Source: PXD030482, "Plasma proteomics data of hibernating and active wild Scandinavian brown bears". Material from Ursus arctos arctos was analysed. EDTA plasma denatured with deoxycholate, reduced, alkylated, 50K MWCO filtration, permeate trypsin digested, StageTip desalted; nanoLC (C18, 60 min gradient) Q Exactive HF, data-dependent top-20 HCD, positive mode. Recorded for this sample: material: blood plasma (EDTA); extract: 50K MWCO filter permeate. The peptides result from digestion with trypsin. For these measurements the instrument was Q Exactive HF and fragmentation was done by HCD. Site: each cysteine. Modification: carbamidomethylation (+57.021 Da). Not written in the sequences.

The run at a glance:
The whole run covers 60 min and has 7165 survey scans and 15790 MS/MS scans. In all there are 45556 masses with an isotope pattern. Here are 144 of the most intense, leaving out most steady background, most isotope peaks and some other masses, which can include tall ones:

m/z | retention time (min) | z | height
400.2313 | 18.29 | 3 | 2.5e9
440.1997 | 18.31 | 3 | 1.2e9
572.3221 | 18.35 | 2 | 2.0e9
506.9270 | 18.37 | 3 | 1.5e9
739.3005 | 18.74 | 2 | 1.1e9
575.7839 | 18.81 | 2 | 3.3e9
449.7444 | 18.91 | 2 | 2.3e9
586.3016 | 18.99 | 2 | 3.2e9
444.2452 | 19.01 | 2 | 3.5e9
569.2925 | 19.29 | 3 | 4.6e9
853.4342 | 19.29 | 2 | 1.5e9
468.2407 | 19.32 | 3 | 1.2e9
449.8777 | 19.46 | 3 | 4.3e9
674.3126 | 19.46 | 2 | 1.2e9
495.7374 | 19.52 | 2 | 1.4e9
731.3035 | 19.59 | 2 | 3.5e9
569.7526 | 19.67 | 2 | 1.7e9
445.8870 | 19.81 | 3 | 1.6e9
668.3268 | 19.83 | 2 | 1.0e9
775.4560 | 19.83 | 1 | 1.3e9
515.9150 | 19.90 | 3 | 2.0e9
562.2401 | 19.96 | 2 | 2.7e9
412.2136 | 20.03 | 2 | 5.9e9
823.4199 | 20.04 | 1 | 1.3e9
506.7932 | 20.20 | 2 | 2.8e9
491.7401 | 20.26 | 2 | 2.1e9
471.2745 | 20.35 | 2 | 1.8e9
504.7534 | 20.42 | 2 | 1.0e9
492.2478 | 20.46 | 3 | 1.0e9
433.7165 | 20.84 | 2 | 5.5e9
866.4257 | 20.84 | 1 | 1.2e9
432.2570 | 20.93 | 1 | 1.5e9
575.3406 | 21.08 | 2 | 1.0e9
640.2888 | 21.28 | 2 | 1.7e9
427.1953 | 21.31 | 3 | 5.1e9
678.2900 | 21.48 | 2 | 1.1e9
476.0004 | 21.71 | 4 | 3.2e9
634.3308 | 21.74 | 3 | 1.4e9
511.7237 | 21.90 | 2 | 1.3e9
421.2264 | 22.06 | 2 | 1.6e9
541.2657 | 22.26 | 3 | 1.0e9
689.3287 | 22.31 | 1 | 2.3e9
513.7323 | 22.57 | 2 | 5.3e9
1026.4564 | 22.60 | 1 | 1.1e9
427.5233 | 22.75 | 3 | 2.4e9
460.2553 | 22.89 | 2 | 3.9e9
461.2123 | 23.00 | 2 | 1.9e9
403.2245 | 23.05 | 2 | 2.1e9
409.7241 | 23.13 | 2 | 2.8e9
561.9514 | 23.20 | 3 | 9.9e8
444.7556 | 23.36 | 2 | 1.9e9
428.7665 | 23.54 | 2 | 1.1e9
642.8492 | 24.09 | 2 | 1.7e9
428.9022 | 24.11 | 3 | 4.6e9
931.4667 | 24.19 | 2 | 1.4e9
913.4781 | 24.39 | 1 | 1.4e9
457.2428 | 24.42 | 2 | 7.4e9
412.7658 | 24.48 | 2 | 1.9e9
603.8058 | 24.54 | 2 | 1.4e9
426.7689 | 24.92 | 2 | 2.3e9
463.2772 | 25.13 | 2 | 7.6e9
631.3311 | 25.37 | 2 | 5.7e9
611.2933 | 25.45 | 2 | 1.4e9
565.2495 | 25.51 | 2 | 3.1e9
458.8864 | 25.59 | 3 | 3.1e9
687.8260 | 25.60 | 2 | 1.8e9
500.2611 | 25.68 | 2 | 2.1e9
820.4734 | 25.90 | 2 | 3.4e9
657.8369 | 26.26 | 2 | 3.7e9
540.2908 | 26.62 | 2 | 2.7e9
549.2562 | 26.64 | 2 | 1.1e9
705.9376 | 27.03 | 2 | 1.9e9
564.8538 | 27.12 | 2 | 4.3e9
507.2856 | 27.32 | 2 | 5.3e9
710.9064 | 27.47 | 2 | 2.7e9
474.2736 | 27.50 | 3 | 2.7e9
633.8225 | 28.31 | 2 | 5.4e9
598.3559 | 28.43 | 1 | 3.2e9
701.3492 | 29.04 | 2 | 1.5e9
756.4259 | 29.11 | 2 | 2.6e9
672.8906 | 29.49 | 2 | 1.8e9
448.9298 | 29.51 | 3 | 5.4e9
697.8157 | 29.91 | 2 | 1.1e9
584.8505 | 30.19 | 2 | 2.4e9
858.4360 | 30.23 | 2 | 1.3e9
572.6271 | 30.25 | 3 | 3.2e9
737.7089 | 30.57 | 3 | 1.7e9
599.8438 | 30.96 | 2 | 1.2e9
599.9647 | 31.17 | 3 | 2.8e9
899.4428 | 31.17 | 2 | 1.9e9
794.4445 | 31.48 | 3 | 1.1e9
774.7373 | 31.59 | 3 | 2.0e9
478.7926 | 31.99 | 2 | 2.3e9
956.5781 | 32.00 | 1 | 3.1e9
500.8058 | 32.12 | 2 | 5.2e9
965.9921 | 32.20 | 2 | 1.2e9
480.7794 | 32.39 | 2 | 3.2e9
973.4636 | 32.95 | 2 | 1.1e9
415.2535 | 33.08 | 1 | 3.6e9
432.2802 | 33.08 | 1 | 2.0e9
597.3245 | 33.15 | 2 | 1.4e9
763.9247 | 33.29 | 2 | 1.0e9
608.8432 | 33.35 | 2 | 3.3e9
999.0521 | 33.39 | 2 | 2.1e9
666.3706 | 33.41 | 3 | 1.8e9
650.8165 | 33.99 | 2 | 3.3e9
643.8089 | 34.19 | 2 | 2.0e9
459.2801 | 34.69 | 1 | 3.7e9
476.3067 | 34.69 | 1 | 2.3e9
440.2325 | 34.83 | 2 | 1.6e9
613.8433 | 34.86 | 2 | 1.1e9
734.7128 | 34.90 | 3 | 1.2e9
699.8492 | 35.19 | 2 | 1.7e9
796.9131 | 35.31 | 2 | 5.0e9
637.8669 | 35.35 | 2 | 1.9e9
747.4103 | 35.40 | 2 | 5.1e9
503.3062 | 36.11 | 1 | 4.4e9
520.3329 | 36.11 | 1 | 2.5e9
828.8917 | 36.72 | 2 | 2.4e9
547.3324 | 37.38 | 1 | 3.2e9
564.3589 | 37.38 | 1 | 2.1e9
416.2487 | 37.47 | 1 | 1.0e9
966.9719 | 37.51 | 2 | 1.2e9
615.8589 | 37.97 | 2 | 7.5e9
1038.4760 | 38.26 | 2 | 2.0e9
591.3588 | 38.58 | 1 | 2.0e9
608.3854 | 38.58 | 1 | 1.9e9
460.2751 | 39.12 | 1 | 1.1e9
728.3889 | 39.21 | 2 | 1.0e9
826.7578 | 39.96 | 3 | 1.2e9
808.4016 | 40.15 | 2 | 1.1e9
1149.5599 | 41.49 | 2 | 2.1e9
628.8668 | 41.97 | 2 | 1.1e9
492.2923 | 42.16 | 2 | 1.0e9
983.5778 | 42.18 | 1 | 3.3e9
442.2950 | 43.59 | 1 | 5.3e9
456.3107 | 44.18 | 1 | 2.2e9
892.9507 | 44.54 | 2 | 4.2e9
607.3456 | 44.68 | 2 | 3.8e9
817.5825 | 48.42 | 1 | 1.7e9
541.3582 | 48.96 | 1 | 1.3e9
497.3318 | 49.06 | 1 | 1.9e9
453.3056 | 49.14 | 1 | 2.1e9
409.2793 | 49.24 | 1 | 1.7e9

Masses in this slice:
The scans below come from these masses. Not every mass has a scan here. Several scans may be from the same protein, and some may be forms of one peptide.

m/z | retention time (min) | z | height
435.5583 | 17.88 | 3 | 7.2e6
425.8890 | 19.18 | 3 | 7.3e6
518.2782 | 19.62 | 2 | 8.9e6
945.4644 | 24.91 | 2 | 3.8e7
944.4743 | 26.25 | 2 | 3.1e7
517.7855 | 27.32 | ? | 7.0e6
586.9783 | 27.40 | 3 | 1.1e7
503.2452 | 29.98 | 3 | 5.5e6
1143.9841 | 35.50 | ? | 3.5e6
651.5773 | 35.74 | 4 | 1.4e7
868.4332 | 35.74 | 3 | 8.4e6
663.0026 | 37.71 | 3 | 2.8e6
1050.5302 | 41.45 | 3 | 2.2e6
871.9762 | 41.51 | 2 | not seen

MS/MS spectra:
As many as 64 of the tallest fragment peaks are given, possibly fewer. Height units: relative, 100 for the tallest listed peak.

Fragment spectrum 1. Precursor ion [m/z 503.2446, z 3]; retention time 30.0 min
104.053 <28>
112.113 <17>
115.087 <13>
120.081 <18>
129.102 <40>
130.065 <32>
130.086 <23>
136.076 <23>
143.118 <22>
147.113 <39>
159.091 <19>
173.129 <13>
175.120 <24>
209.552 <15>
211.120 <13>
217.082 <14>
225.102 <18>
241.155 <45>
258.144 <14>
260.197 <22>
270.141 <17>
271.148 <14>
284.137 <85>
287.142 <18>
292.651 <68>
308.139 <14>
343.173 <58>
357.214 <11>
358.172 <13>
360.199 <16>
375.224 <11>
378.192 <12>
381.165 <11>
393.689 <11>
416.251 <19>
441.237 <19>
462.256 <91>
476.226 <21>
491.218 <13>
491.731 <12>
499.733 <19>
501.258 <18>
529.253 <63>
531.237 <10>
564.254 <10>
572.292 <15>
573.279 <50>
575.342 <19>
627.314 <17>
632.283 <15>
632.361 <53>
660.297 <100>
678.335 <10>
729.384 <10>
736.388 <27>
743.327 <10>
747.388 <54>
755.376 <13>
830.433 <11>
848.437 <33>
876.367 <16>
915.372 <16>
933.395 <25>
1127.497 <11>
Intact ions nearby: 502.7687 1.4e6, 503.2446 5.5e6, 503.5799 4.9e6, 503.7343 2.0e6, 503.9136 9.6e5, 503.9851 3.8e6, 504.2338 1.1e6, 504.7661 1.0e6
Best candidate: ARDWMTDGISS(+27.99)LK (0.90)
Source protein: Apolipoprotein C-III (APOC3, A0A452S109, Ursus americanus)
Interpreted peaks: 660.297 = b5 | 462.256 = y4 | 529.253 = b4 | 343.173 = b3 | 747.388 = y7 | 632.361 = y6 | 129.102 = y1-H2O | 147.113 = y1 | 848.437 = y8 | 104.053 = immonium M | 933.395 = b8 | 130.086 = y1-NH3 | 260.197 = y2 | 159.091 = immonium W | 575.342 = y5 | 501.258 = a4 | 876.367 = b7 | 915.372 = b8-H2O | 632.283 = y11-NH3(2+) | 258.144 = int GIS | 217.082 = int TD | 211.120 = b2-NH3 | 375.224 = y3 | 830.433 = y8-H2O | 357.214 = y3-H2O | 743.327 = b6-H2O | 729.384 = y7-H2O

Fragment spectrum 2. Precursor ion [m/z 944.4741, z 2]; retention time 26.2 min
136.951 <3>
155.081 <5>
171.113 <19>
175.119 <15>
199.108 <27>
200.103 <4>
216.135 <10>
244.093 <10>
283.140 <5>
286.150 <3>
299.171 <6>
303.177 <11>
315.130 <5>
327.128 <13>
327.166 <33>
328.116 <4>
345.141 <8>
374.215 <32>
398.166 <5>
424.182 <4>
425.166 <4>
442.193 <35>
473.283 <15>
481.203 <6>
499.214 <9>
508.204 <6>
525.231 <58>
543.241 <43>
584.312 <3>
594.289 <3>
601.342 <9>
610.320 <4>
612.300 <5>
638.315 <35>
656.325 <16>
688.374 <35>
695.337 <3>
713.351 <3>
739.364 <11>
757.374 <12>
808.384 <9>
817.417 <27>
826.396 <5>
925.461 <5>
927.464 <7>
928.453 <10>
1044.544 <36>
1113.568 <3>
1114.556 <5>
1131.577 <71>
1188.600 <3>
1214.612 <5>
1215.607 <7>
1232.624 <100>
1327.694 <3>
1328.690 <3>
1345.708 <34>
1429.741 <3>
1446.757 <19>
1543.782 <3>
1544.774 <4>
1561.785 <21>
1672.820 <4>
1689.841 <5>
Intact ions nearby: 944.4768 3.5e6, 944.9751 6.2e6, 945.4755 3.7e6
Best candidate: (+26.02)-TAQDTLTSVQESQVAQR (0.80)
Source protein: Apolipoprotein C-III (APOC3, A0A452S109, Ursus americanus), if the peptide is right
Interpreted peaks: 1232.624 = y11 | 1131.577 = y10 | 525.231 = b5-H2O | 543.241 = b5 | 1044.544 = y9 | 638.315 = b6-H2O | 442.193 = b4 | 688.374 = y6 | 1345.708 = y12 | 327.166 = b3 | 374.215 = y3 | 817.417 = y7 | 199.108 = b2 | 1561.785 = y14 | 1446.757 = y13 | 171.113 = a2 | 656.325 = b6 | 473.283 = y4 | 175.119 = y1 | 327.128 = int QDT-H2O | 757.374 = b7 | 303.177 = y2 | 739.364 = b7-H2O | 928.453 = y8-NH3 | 244.093 = int QD | 601.342 = y5 | 345.141 = int QDT | 1215.607 = y11-NH3 | 927.464 = y8-H2O | 299.171 = a3 | 1214.612 = y11-H2O | 925.461 = b9-H2O | 315.130 = int AQD | 1689.841 = y15 | 826.396 = b8-H2O | 1114.556 = y10-NH3 | 425.166 = b4-NH3 | 200.103 = int AQ | 424.182 = b4-H2O | 1544.774 = y14-H2O M+1 | 1672.820 = y15-NH3 | 1328.690 = y12-NH3 | 1543.782 = y14-H2O | 584.312 = y5-NH3 | 1429.741 = y13-NH3 | 1327.694 = y12-H2O | 1113.568 = y10-H2O | 286.150 = y2-NH3

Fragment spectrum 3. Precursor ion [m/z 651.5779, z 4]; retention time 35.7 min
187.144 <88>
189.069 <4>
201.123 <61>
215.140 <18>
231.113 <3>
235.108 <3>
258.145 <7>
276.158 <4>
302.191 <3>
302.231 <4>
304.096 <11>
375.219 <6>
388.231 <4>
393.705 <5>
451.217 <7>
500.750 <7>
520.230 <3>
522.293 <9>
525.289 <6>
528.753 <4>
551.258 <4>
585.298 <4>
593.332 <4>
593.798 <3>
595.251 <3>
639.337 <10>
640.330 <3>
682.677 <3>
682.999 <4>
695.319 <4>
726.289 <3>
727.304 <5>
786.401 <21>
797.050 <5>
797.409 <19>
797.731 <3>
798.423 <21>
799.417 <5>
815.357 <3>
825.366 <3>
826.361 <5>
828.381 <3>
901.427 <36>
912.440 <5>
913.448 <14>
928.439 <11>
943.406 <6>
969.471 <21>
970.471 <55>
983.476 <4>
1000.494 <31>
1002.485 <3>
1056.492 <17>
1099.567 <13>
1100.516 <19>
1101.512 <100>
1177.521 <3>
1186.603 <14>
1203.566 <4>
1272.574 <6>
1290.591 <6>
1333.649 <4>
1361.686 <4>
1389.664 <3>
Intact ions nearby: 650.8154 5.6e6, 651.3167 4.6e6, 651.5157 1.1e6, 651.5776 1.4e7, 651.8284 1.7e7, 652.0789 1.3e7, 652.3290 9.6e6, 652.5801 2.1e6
Best candidate: TILDDLRAEDQFSVVDFNHNVR (0.99)
Source protein: Inter-alpha-trypsin inhibitor heavy chain H2 (ITIH2, A0A8M1H2G9, Ursus maritimus)
Interpreted peaks: 187.144 = a2 | 901.427 = y7 | 1000.494 = y8 | 786.401 = y6 | 215.140 = b2 | 1186.603 = y10 | 1099.567 = y9 | 639.337 = y5 | 500.750 = y8(2+) | 451.217 = y7(2+) | 525.289 = y4 | 797.050 = y20(3+) | 393.705 = y6(2+) | 388.231 = y3 | 983.476 = y8-NH3 | 1333.649 = y11 | 682.677 = y17(3+) | 593.798 = y10(2+)

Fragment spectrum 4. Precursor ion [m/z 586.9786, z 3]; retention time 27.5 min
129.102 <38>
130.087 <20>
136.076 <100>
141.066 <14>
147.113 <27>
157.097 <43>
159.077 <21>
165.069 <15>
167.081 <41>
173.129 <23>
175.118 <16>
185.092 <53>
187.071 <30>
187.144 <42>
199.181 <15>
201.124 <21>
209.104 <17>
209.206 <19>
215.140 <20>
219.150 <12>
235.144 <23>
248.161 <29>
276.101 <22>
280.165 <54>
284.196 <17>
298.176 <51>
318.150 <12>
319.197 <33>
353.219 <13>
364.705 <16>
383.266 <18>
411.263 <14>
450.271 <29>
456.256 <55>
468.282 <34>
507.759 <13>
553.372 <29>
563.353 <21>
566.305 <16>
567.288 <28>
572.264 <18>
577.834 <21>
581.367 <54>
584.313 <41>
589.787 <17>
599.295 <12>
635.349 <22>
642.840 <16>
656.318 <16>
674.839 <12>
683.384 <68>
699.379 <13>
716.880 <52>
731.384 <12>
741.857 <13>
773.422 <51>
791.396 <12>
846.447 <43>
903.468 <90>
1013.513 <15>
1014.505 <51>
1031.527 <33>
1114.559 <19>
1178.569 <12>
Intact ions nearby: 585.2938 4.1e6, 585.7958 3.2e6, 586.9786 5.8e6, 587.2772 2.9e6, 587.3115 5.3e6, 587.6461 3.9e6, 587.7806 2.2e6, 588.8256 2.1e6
Best candidate: PSLLGLM(+15.99)QGYVQHATK (0.99)
Source protein: Apolipoprotein C-III (APOC3, A0A452S109, Ursus americanus)
Interpreted peaks: 136.076 = immonium Y | 903.468 = y8 | 683.384 = y6 | 456.256 = y4 | 581.367 = b6 | 280.165 = b3-H2O | 185.092 = b2 | 1014.505 = y9-NH3 | 298.176 = b3 | 846.447 = y7 | 157.097 = a2 | 584.313 = y5 | 167.081 = b2-H2O | 129.102 = y1-H2O | 468.282 = b5 | 319.197 = y3 | 1031.527 = y9 | 553.372 = a6 | 248.161 = y2 | 450.271 = b5-H2O | 567.288 = y5-NH3 | 147.113 = y1 | 173.129 = int SL-CO | 276.101 = int M(+15.99)Q | 201.124 = int SL | 563.353 = b6-H2O | 130.087 = y1-NH3 | 1114.559 = y10-CH4SO | 383.266 = a4 | 209.104 = int HA | 284.196 = int LLG | 589.787 = y10(2+) | 566.305 = y5-H2O | 642.840 = y12-CH4SO(2+) | 1013.513 = y9-H2O | 411.263 = b4 | 699.379 = y13-CH4SO(2+) | 507.759 = y9-NH3(2+) | 674.839 = y12(2+) | 731.384 = y13(2+) | 318.150 = int GLM(+15.99) | 1178.569 = y10

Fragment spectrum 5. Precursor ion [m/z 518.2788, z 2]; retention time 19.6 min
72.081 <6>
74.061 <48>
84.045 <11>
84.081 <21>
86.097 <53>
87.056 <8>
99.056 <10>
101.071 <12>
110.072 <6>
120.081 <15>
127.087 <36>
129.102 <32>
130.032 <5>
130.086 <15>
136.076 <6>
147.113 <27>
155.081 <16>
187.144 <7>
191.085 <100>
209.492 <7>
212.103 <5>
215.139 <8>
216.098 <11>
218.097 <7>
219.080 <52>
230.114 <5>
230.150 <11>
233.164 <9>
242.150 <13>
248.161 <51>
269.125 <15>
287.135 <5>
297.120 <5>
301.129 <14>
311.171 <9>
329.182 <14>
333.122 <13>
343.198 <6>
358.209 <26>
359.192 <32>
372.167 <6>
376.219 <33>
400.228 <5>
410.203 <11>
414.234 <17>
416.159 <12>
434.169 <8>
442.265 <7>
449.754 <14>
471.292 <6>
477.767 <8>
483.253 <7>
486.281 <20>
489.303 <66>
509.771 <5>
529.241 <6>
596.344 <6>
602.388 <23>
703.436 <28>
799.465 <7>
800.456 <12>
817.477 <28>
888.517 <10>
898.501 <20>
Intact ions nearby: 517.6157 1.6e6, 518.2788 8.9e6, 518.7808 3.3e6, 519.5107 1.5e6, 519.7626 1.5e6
Best candidate: M(+15.99)ANTIIQTK (0.99)
Source protein: Inter-alpha-trypsin inhibitor heavy chain H2 (ITIH2, A0A8M1H2G9, Ursus maritimus)
Interpreted peaks: 191.085 = a2 | 489.303 = y4 | 86.097 = immonium L/I | 219.080 = b2 | 248.161 = y2 | 74.061 = immonium T | 376.219 = y3 | 359.192 = y3-NH3 | 129.102 = y1-H2O | 703.436 = y6 | 817.477 = y7 | 147.113 = y1 | 358.209 = y3-H2O | 602.388 = y5 | 84.081 = immonium K-NH3 | 486.281 = prec-CH4SO(2+) | 155.081 = b2-CH4SO | 269.125 = b3-CH4SO | 130.086 = y1-NH3 | 329.182 = int NTI | 242.150 = int IQ | 333.122 = b3 | 101.071 = immonium Q | 800.456 = y7-NH3 | 416.159 = b4-H2O | 216.098 = int NT | 84.045 = immonium Q-NH3 | 230.150 = y2-H2O | 888.517 = y8 | 311.171 = int NTI-H2O | 434.169 = b4 | 87.056 = immonium N | 215.139 = int TI | 442.265 = int NTII | 187.144 = int TI-CO | 799.465 = y7-H2O | 596.344 = b6-CH4SO | 343.198 = int IQT | 471.292 = y4-H2O | 529.241 = b5-H2O | 230.114 = int QT | 212.103 = int QT-H2O | 509.771 = prec-NH3(2+) | 287.135 = int ANT

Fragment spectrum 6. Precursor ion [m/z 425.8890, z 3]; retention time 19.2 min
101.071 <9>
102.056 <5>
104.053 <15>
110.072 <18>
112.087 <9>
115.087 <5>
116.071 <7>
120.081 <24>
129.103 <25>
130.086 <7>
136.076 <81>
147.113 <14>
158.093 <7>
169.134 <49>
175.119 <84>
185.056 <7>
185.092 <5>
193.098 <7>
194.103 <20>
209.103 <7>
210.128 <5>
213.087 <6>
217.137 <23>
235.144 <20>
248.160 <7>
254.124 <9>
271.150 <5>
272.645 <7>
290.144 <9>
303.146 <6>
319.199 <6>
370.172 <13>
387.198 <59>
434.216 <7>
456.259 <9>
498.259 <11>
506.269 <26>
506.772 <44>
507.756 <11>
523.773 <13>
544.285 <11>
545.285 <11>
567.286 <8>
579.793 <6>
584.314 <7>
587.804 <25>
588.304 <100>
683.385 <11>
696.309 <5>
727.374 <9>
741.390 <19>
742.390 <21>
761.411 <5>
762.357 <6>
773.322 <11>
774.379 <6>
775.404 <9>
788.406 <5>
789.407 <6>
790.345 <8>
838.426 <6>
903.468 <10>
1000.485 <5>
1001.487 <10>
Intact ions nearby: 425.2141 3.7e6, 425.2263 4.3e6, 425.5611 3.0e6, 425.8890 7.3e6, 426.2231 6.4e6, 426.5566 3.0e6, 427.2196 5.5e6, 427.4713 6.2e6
Relative to scan 4, this peptide measures about 483.27 Da lighter. Shared peaks include that scan's y1, y2, y3, y4, y5, y6 and y8.
Best candidate: LMQGYVQHATK (0.98)
Source protein: Apolipoprotein C-III (APOC3, A0A452S109, Ursus americanus)
Interpreted peaks: 136.076 = immonium Y | 129.103 = y1-H2O | 217.137 = a2 | 110.072 = immonium H | 104.053 = immonium M | 147.113 = y1 | 507.756 = y9-NH3(2+) | 683.385 = y6 | 903.468 = y8 | 101.071 = immonium Q | 456.259 = y4 | 567.286 = y5-NH3 | 584.314 = y5 | 130.086 = y1-NH3 | 116.071 = y2-NH3(2+) | 248.160 = y2 | 319.199 = y3

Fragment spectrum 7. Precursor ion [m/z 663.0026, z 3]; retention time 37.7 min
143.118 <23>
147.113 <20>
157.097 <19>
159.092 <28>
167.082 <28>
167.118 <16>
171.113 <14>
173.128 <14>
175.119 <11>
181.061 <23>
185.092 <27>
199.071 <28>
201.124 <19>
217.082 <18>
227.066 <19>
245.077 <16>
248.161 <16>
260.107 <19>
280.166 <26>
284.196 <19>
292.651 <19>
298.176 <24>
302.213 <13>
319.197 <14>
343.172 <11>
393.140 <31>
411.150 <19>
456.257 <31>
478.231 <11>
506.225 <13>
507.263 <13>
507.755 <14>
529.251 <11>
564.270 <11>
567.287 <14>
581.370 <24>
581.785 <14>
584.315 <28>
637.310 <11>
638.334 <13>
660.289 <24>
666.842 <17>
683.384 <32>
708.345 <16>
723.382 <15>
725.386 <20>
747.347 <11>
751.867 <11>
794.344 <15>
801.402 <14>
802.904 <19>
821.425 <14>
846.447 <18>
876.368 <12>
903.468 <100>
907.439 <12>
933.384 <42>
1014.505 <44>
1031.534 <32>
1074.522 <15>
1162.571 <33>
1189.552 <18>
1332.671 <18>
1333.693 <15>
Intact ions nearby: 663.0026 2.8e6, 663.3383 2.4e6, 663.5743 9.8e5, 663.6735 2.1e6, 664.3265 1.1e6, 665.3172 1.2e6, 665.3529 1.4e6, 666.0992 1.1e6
Compared with scan 6, the neutral mass is about 711.34 Da heavier. Shared peaks include that scan's y1, y2, y3, y4, y5, y6 and y8.
Best candidate: EDPSLLGLMQGYVQHATK (0.99)
Source protein: Apolipoprotein C-III (APOC3, A0A452S109, Ursus americanus)
Interpreted peaks: 903.468 = y8 | 1014.505 = y9-NH3 | 1162.571 = y10 | 683.384 = y6 | 1031.534 = y9 | 456.257 = y4 | 584.315 = y5 | 167.082 = int PS-H2O | 185.092 = int PS | 280.166 = int PSL-H2O | 581.370 = int PSLLGL | 298.176 = int PSL | 143.118 = int LG-CO | 147.113 = y1 | 227.066 = b2-H2O | 411.150 = b4-H2O | 201.124 = int SL | 260.107 = int MQ | 157.097 = int PS-CO | 284.196 = int LLG | 846.447 = y7 | 1332.671 = y12 | 217.082 = a2 | 666.842 = y12(2+) | 245.077 = b2 | 248.161 = y2 | 723.382 = y13(2+) | 171.113 = int LG | 173.128 = int SL-CO | 319.197 = y3 | 581.785 = y10(2+) | 567.287 = y5-NH3 | 507.755 = y9-NH3(2+) | 638.334 = y11(2+) | 507.263 = y9-H2O(2+)

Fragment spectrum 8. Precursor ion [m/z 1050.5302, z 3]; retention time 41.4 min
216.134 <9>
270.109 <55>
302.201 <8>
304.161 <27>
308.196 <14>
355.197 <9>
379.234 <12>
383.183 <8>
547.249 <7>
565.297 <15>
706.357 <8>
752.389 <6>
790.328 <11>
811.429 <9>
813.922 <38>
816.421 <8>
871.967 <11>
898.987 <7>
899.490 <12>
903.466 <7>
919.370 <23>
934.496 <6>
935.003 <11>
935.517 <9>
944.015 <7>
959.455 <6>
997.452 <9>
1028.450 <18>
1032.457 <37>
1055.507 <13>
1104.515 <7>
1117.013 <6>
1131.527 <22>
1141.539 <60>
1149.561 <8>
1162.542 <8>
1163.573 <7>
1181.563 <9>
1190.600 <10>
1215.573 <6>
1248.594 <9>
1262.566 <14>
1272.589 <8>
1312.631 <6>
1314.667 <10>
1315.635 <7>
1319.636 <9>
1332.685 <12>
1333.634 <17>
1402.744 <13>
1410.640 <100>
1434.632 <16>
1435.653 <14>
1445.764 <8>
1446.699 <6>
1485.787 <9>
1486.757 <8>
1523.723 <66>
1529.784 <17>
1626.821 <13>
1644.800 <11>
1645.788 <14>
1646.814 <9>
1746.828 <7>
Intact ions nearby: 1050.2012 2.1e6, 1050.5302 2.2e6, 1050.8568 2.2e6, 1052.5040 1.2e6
Best candidate: TILQMSLEHHIVTPLTAMVIENEAGDER via the M+2 peak (0.90)
Source protein: Inter-alpha-trypsin inhibitor heavy chain H2 (ITIH2, A0A8M1H2G9, Ursus maritimus)
Interpreted peaks: 1032.457 = y9 | 304.161 = y2 | 919.370 = y8 | 1131.527 = y10 | 1434.632 = y13 | 1262.566 = y11 | 1402.744 = b12 | 899.490 = b16-NH3(2+) | 790.328 = y7 | 1644.800 = y15 | 935.003 = b17-NH3(2+) | 1190.600 = b10 | 1485.787 = b13-H2O | 1486.757 = b13-NH3 | 898.987 = b16-H2O(2+) | 547.249 = y5 | 752.389 = b13(2+) | 934.496 = b17-H2O(2+)

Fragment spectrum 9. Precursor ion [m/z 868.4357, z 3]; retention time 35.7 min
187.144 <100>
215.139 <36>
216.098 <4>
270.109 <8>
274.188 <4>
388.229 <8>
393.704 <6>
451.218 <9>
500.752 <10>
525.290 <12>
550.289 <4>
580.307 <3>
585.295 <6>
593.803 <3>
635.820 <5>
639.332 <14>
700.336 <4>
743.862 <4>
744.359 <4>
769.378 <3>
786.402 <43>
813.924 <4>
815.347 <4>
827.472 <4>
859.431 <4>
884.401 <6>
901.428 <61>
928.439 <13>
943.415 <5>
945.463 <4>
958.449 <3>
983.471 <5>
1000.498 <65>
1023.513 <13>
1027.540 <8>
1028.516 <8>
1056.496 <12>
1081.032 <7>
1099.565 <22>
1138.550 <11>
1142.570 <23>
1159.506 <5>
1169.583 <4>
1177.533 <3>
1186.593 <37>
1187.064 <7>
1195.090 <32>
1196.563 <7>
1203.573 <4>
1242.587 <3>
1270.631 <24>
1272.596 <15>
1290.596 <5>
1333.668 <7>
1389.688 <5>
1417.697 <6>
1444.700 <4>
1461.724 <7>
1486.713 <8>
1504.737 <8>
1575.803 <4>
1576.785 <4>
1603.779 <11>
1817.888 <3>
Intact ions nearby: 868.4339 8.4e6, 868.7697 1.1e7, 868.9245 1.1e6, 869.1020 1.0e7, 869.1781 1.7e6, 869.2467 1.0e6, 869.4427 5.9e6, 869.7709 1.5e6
The same neutral mass as scan 3, at another charge and at about the same time. Recurring here: scan 3's y7, y7(2+), y8, y8(2+), y9, y10, y10(2+) and y11.
Best candidate: TILDDLRAEDQFSVVDFNHNVR (0.99)
Source protein: Inter-alpha-trypsin inhibitor heavy chain H2 (ITIH2, A0A8M1H2G9, Ursus maritimus)
Interpreted peaks: 187.144 = a2 | 1000.498 = y8 | 901.428 = y7 | 786.402 = y6 | 1186.593 = y10 | 215.139 = b2 | 1195.090 = y20(2+) | 1270.631 = b11 | 1142.570 = b10 | 1099.565 = y9 | 639.332 = y5 | 1023.513 = y17(2+) | 525.290 = y4 | 1138.550 = y19(2+) | 500.752 = y8(2+) | 451.218 = y7(2+) | 1486.713 = b13-H2O | 1504.737 = b13 | 1027.540 = b9 | 388.229 = y3 | 1461.724 = y12 | 1333.668 = y11 | 1081.032 = y18(2+) | 393.704 = y6(2+) | 585.295 = y10-NH3(2+) | 884.401 = y7-NH3 | 1417.697 = b12 | 983.471 = y8-NH3 | 635.820 = b11(2+) | 274.188 = y2 | 744.359 = b13-NH3(2+) | 1444.700 = y12-NH3 | 550.289 = y9(2+) | 743.862 = b13-H2O(2+) | 593.803 = y10(2+) | 958.449 = y16-NH3(2+) | 769.378 = y6-NH3 | 1817.888 = b16

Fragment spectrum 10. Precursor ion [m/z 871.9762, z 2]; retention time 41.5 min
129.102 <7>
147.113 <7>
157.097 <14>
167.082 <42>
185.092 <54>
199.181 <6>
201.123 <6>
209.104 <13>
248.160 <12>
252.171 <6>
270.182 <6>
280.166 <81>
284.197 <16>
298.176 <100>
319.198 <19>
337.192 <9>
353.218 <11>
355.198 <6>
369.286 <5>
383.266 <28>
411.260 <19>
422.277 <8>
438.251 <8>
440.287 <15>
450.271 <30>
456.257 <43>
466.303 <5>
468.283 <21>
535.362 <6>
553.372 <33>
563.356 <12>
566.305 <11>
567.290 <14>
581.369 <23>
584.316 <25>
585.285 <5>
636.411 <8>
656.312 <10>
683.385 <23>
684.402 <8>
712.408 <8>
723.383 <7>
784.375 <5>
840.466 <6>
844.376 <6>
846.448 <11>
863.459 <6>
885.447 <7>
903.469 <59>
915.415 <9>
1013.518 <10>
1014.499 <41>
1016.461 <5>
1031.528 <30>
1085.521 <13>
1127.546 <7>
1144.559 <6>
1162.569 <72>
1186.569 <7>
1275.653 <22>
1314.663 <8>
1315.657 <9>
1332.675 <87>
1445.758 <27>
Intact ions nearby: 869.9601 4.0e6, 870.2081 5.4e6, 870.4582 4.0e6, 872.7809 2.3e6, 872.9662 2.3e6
Compared with scan 4, this peptide measures about 15.98 Da lighter. Recurring here: scan 4's y2, y3, y4, y5, y6, y7, y8 and y9. Moved by the same mass, divided by the ion's charge: scan 4's y10 to 1162.569, y13(2+) to 723.383.
Best candidate: PSLLGLMQGYVQHATK (0.90)
Source protein: Apolipoprotein C-III (APOC3, A0A452S109, Ursus americanus)
Interpreted peaks: 298.176 = b3 | 1332.675 = y12 | 280.166 = b3-H2O | 1162.569 = y10 | 903.469 = y8 | 185.092 = b2 | 456.257 = y4 | 167.082 = b2-H2O | 1014.499 = y9-NH3 | 553.372 = a6 | 1031.528 = y9 | 450.271 = b5-H2O | 383.266 = a4 | 1445.758 = y13 | 584.316 = y5 | 581.369 = b6 | 683.385 = y6 | 1275.653 = y11 | 468.283 = b5 | 411.260 = b4 | 319.198 = y3 | 284.197 = int LLG | 440.287 = a5 | 567.290 = y5-NH3 | 157.097 = a2 | 209.104 = int HA | 248.160 = y2 | 563.356 = b6-H2O | 846.448 = y7 | 566.305 = y5-H2O | 1013.518 = y9-H2O | 1315.657 = y12-NH3 | 1314.663 = y12-H2O | 712.408 = b7 | 147.113 = y1 | 129.102 = y1-H2O | 723.383 = y13(2+) | 840.466 = b8 | 1144.559 = y10-H2O | 270.182 = a3 | 201.123 = int SL | 863.459 = prec-NH3(2+)

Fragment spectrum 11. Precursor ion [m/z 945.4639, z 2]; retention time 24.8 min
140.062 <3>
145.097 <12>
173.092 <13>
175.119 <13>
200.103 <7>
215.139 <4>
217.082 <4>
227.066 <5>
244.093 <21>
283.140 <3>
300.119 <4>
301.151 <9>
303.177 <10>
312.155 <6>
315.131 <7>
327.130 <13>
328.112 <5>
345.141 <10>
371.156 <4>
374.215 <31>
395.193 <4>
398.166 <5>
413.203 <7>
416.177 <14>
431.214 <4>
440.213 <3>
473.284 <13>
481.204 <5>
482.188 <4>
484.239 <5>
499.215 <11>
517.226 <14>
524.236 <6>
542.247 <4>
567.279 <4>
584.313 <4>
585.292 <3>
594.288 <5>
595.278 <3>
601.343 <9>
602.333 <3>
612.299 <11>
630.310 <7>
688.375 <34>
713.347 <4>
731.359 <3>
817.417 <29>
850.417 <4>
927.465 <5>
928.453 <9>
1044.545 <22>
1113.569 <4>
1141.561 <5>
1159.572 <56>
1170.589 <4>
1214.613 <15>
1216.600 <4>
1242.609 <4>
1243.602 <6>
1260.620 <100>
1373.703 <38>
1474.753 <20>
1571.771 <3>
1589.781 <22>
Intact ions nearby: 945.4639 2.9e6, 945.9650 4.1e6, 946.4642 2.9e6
Best candidate: TAQDTLTS(+27.99)VQESQVAQR (0.90)
Source protein: Apolipoprotein C-III (APOC3, A0A452S109, Ursus americanus)
Interpreted peaks: 1260.620 = y11 | 1159.572 = y10 | 1373.703 = y12 | 688.375 = y6 | 374.215 = y3 | 817.417 = y7 | 1589.781 = y14 | 1044.545 = y9 | 244.093 = int QD | 1474.753 = y13 | 416.177 = b4 | 517.226 = b5 | 173.092 = b2 | 175.119 = y1 | 327.130 = int QDT-H2O | 473.284 = y4 | 145.097 = a2 | 499.215 = b5-H2O | 612.299 = b6-H2O | 303.177 = y2 | 345.141 = int QDT | 301.151 = b3 | 601.343 = y5 | 928.453 = y8-NH3 | 315.131 = int AQD | 630.310 = b6 | 200.103 = int AQ | 1243.602 = y11-NH3 | 1141.561 = y10-H2O | 398.166 = b4-H2O | 927.465 = y8-H2O | 850.417 = y15-H2O(2+) | 1242.609 = y11-H2O | 431.214 = int DTLT | 215.139 = int TL | 713.347 = b7-H2O | 584.313 = y5-NH3 | 217.082 = int DT | 1571.771 = y14-H2O | 731.359 = b7 | 283.140 = b3-H2O

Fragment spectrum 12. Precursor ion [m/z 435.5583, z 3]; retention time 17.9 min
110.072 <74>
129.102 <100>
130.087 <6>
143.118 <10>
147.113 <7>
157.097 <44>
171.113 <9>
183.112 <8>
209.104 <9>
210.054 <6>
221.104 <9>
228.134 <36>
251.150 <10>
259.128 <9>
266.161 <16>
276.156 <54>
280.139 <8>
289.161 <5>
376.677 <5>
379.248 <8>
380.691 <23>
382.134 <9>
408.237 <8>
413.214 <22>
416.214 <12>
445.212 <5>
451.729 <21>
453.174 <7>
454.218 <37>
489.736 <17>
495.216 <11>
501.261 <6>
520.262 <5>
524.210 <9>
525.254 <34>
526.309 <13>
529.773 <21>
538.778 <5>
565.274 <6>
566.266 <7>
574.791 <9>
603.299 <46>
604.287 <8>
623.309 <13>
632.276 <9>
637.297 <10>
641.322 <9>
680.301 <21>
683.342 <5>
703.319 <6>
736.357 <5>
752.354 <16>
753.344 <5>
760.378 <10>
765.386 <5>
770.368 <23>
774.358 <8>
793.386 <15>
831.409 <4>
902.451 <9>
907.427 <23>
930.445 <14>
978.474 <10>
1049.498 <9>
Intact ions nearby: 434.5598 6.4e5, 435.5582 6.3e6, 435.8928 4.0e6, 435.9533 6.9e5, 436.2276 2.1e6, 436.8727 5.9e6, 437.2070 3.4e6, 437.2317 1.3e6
Best candidate: VGVAAHEDIHKE (0.99)
Source protein: Protein S100 (S100A8, A0A452V4U3, Ursus maritimus)
Interpreted peaks: 129.102 = a2 | 110.072 = immonium H | 276.156 = y2 | 603.299 = y11(2+) | 157.097 = b2 | 454.218 = y7(2+) | 228.134 = int GVA | 525.254 = y9(2+) | 907.427 = y7 | 770.368 = y6 | 413.214 = y3 | 489.736 = y8(2+) | 752.354 = y6-H2O | 266.161 = int HK | 623.309 = y5-H2O | 495.216 = int HEDI | 143.118 = int VA-CO | 251.150 = int IH | 259.128 = y2-NH3 | 641.322 = y5 | 382.134 = int HED | 209.104 = int AH | 574.791 = y10(2+) | 1049.498 = y9 | 171.113 = int VA | 280.139 = int AAH | 379.248 = int IHK | 453.174 = int AHED | 445.212 = y7-H2O(2+) | 753.344 = y6-NH3

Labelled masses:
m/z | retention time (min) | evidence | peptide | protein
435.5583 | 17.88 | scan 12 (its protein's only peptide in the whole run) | VGVAAHEDIHKE | S100A8 (rests on one peptide)
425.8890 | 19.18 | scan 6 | LMQGYVQHATK | APOC3
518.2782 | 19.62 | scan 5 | M(+15.99)ANTIIQTK | ITIH2
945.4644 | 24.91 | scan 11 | TAQDTLTS(+27.99)VQESQVAQR | APOC3
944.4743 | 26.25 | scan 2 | (+26.02)-TAQDTLTSVQESQVAQR (uncertain) | APOC3, if the peptide is right
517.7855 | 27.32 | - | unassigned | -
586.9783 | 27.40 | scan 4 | PSLLGLM(+15.99)QGYVQHATK | APOC3
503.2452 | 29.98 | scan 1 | ARDWMTDGISS(+27.99)LK | APOC3
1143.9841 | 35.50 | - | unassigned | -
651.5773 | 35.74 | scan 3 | TILDDLRAEDQFSVVDFNHNVR | ITIH2
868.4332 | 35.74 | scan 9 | TILDDLRAEDQFSVVDFNHNVR | ITIH2
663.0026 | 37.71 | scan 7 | EDPSLLGLMQGYVQHATK | APOC3
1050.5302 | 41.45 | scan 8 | TILQMSLEHHIVTPLTAMVIENEAGDER via the M+2 peak | ITIH2
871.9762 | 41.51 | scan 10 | PSLLGLMQGYVQHATK | APOC3

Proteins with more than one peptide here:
- Scans 1, 4, 6, 7, 10 and 11: 5 peptides of Apolipoprotein C-III (APOC3, A0A452S109, Ursus americanus). These scans cover residues 24-71 of its 100 residues. Scan 2 may belong here too.
- Scans 3, 5, 8 and 9: 3 peptides of Inter-alpha-trypsin inhibitor heavy chain H2 (ITIH2, A0A8M1H2G9, Ursus maritimus). These scans cover residues 85-93, 335-356 and 611-638 of its 946 residues.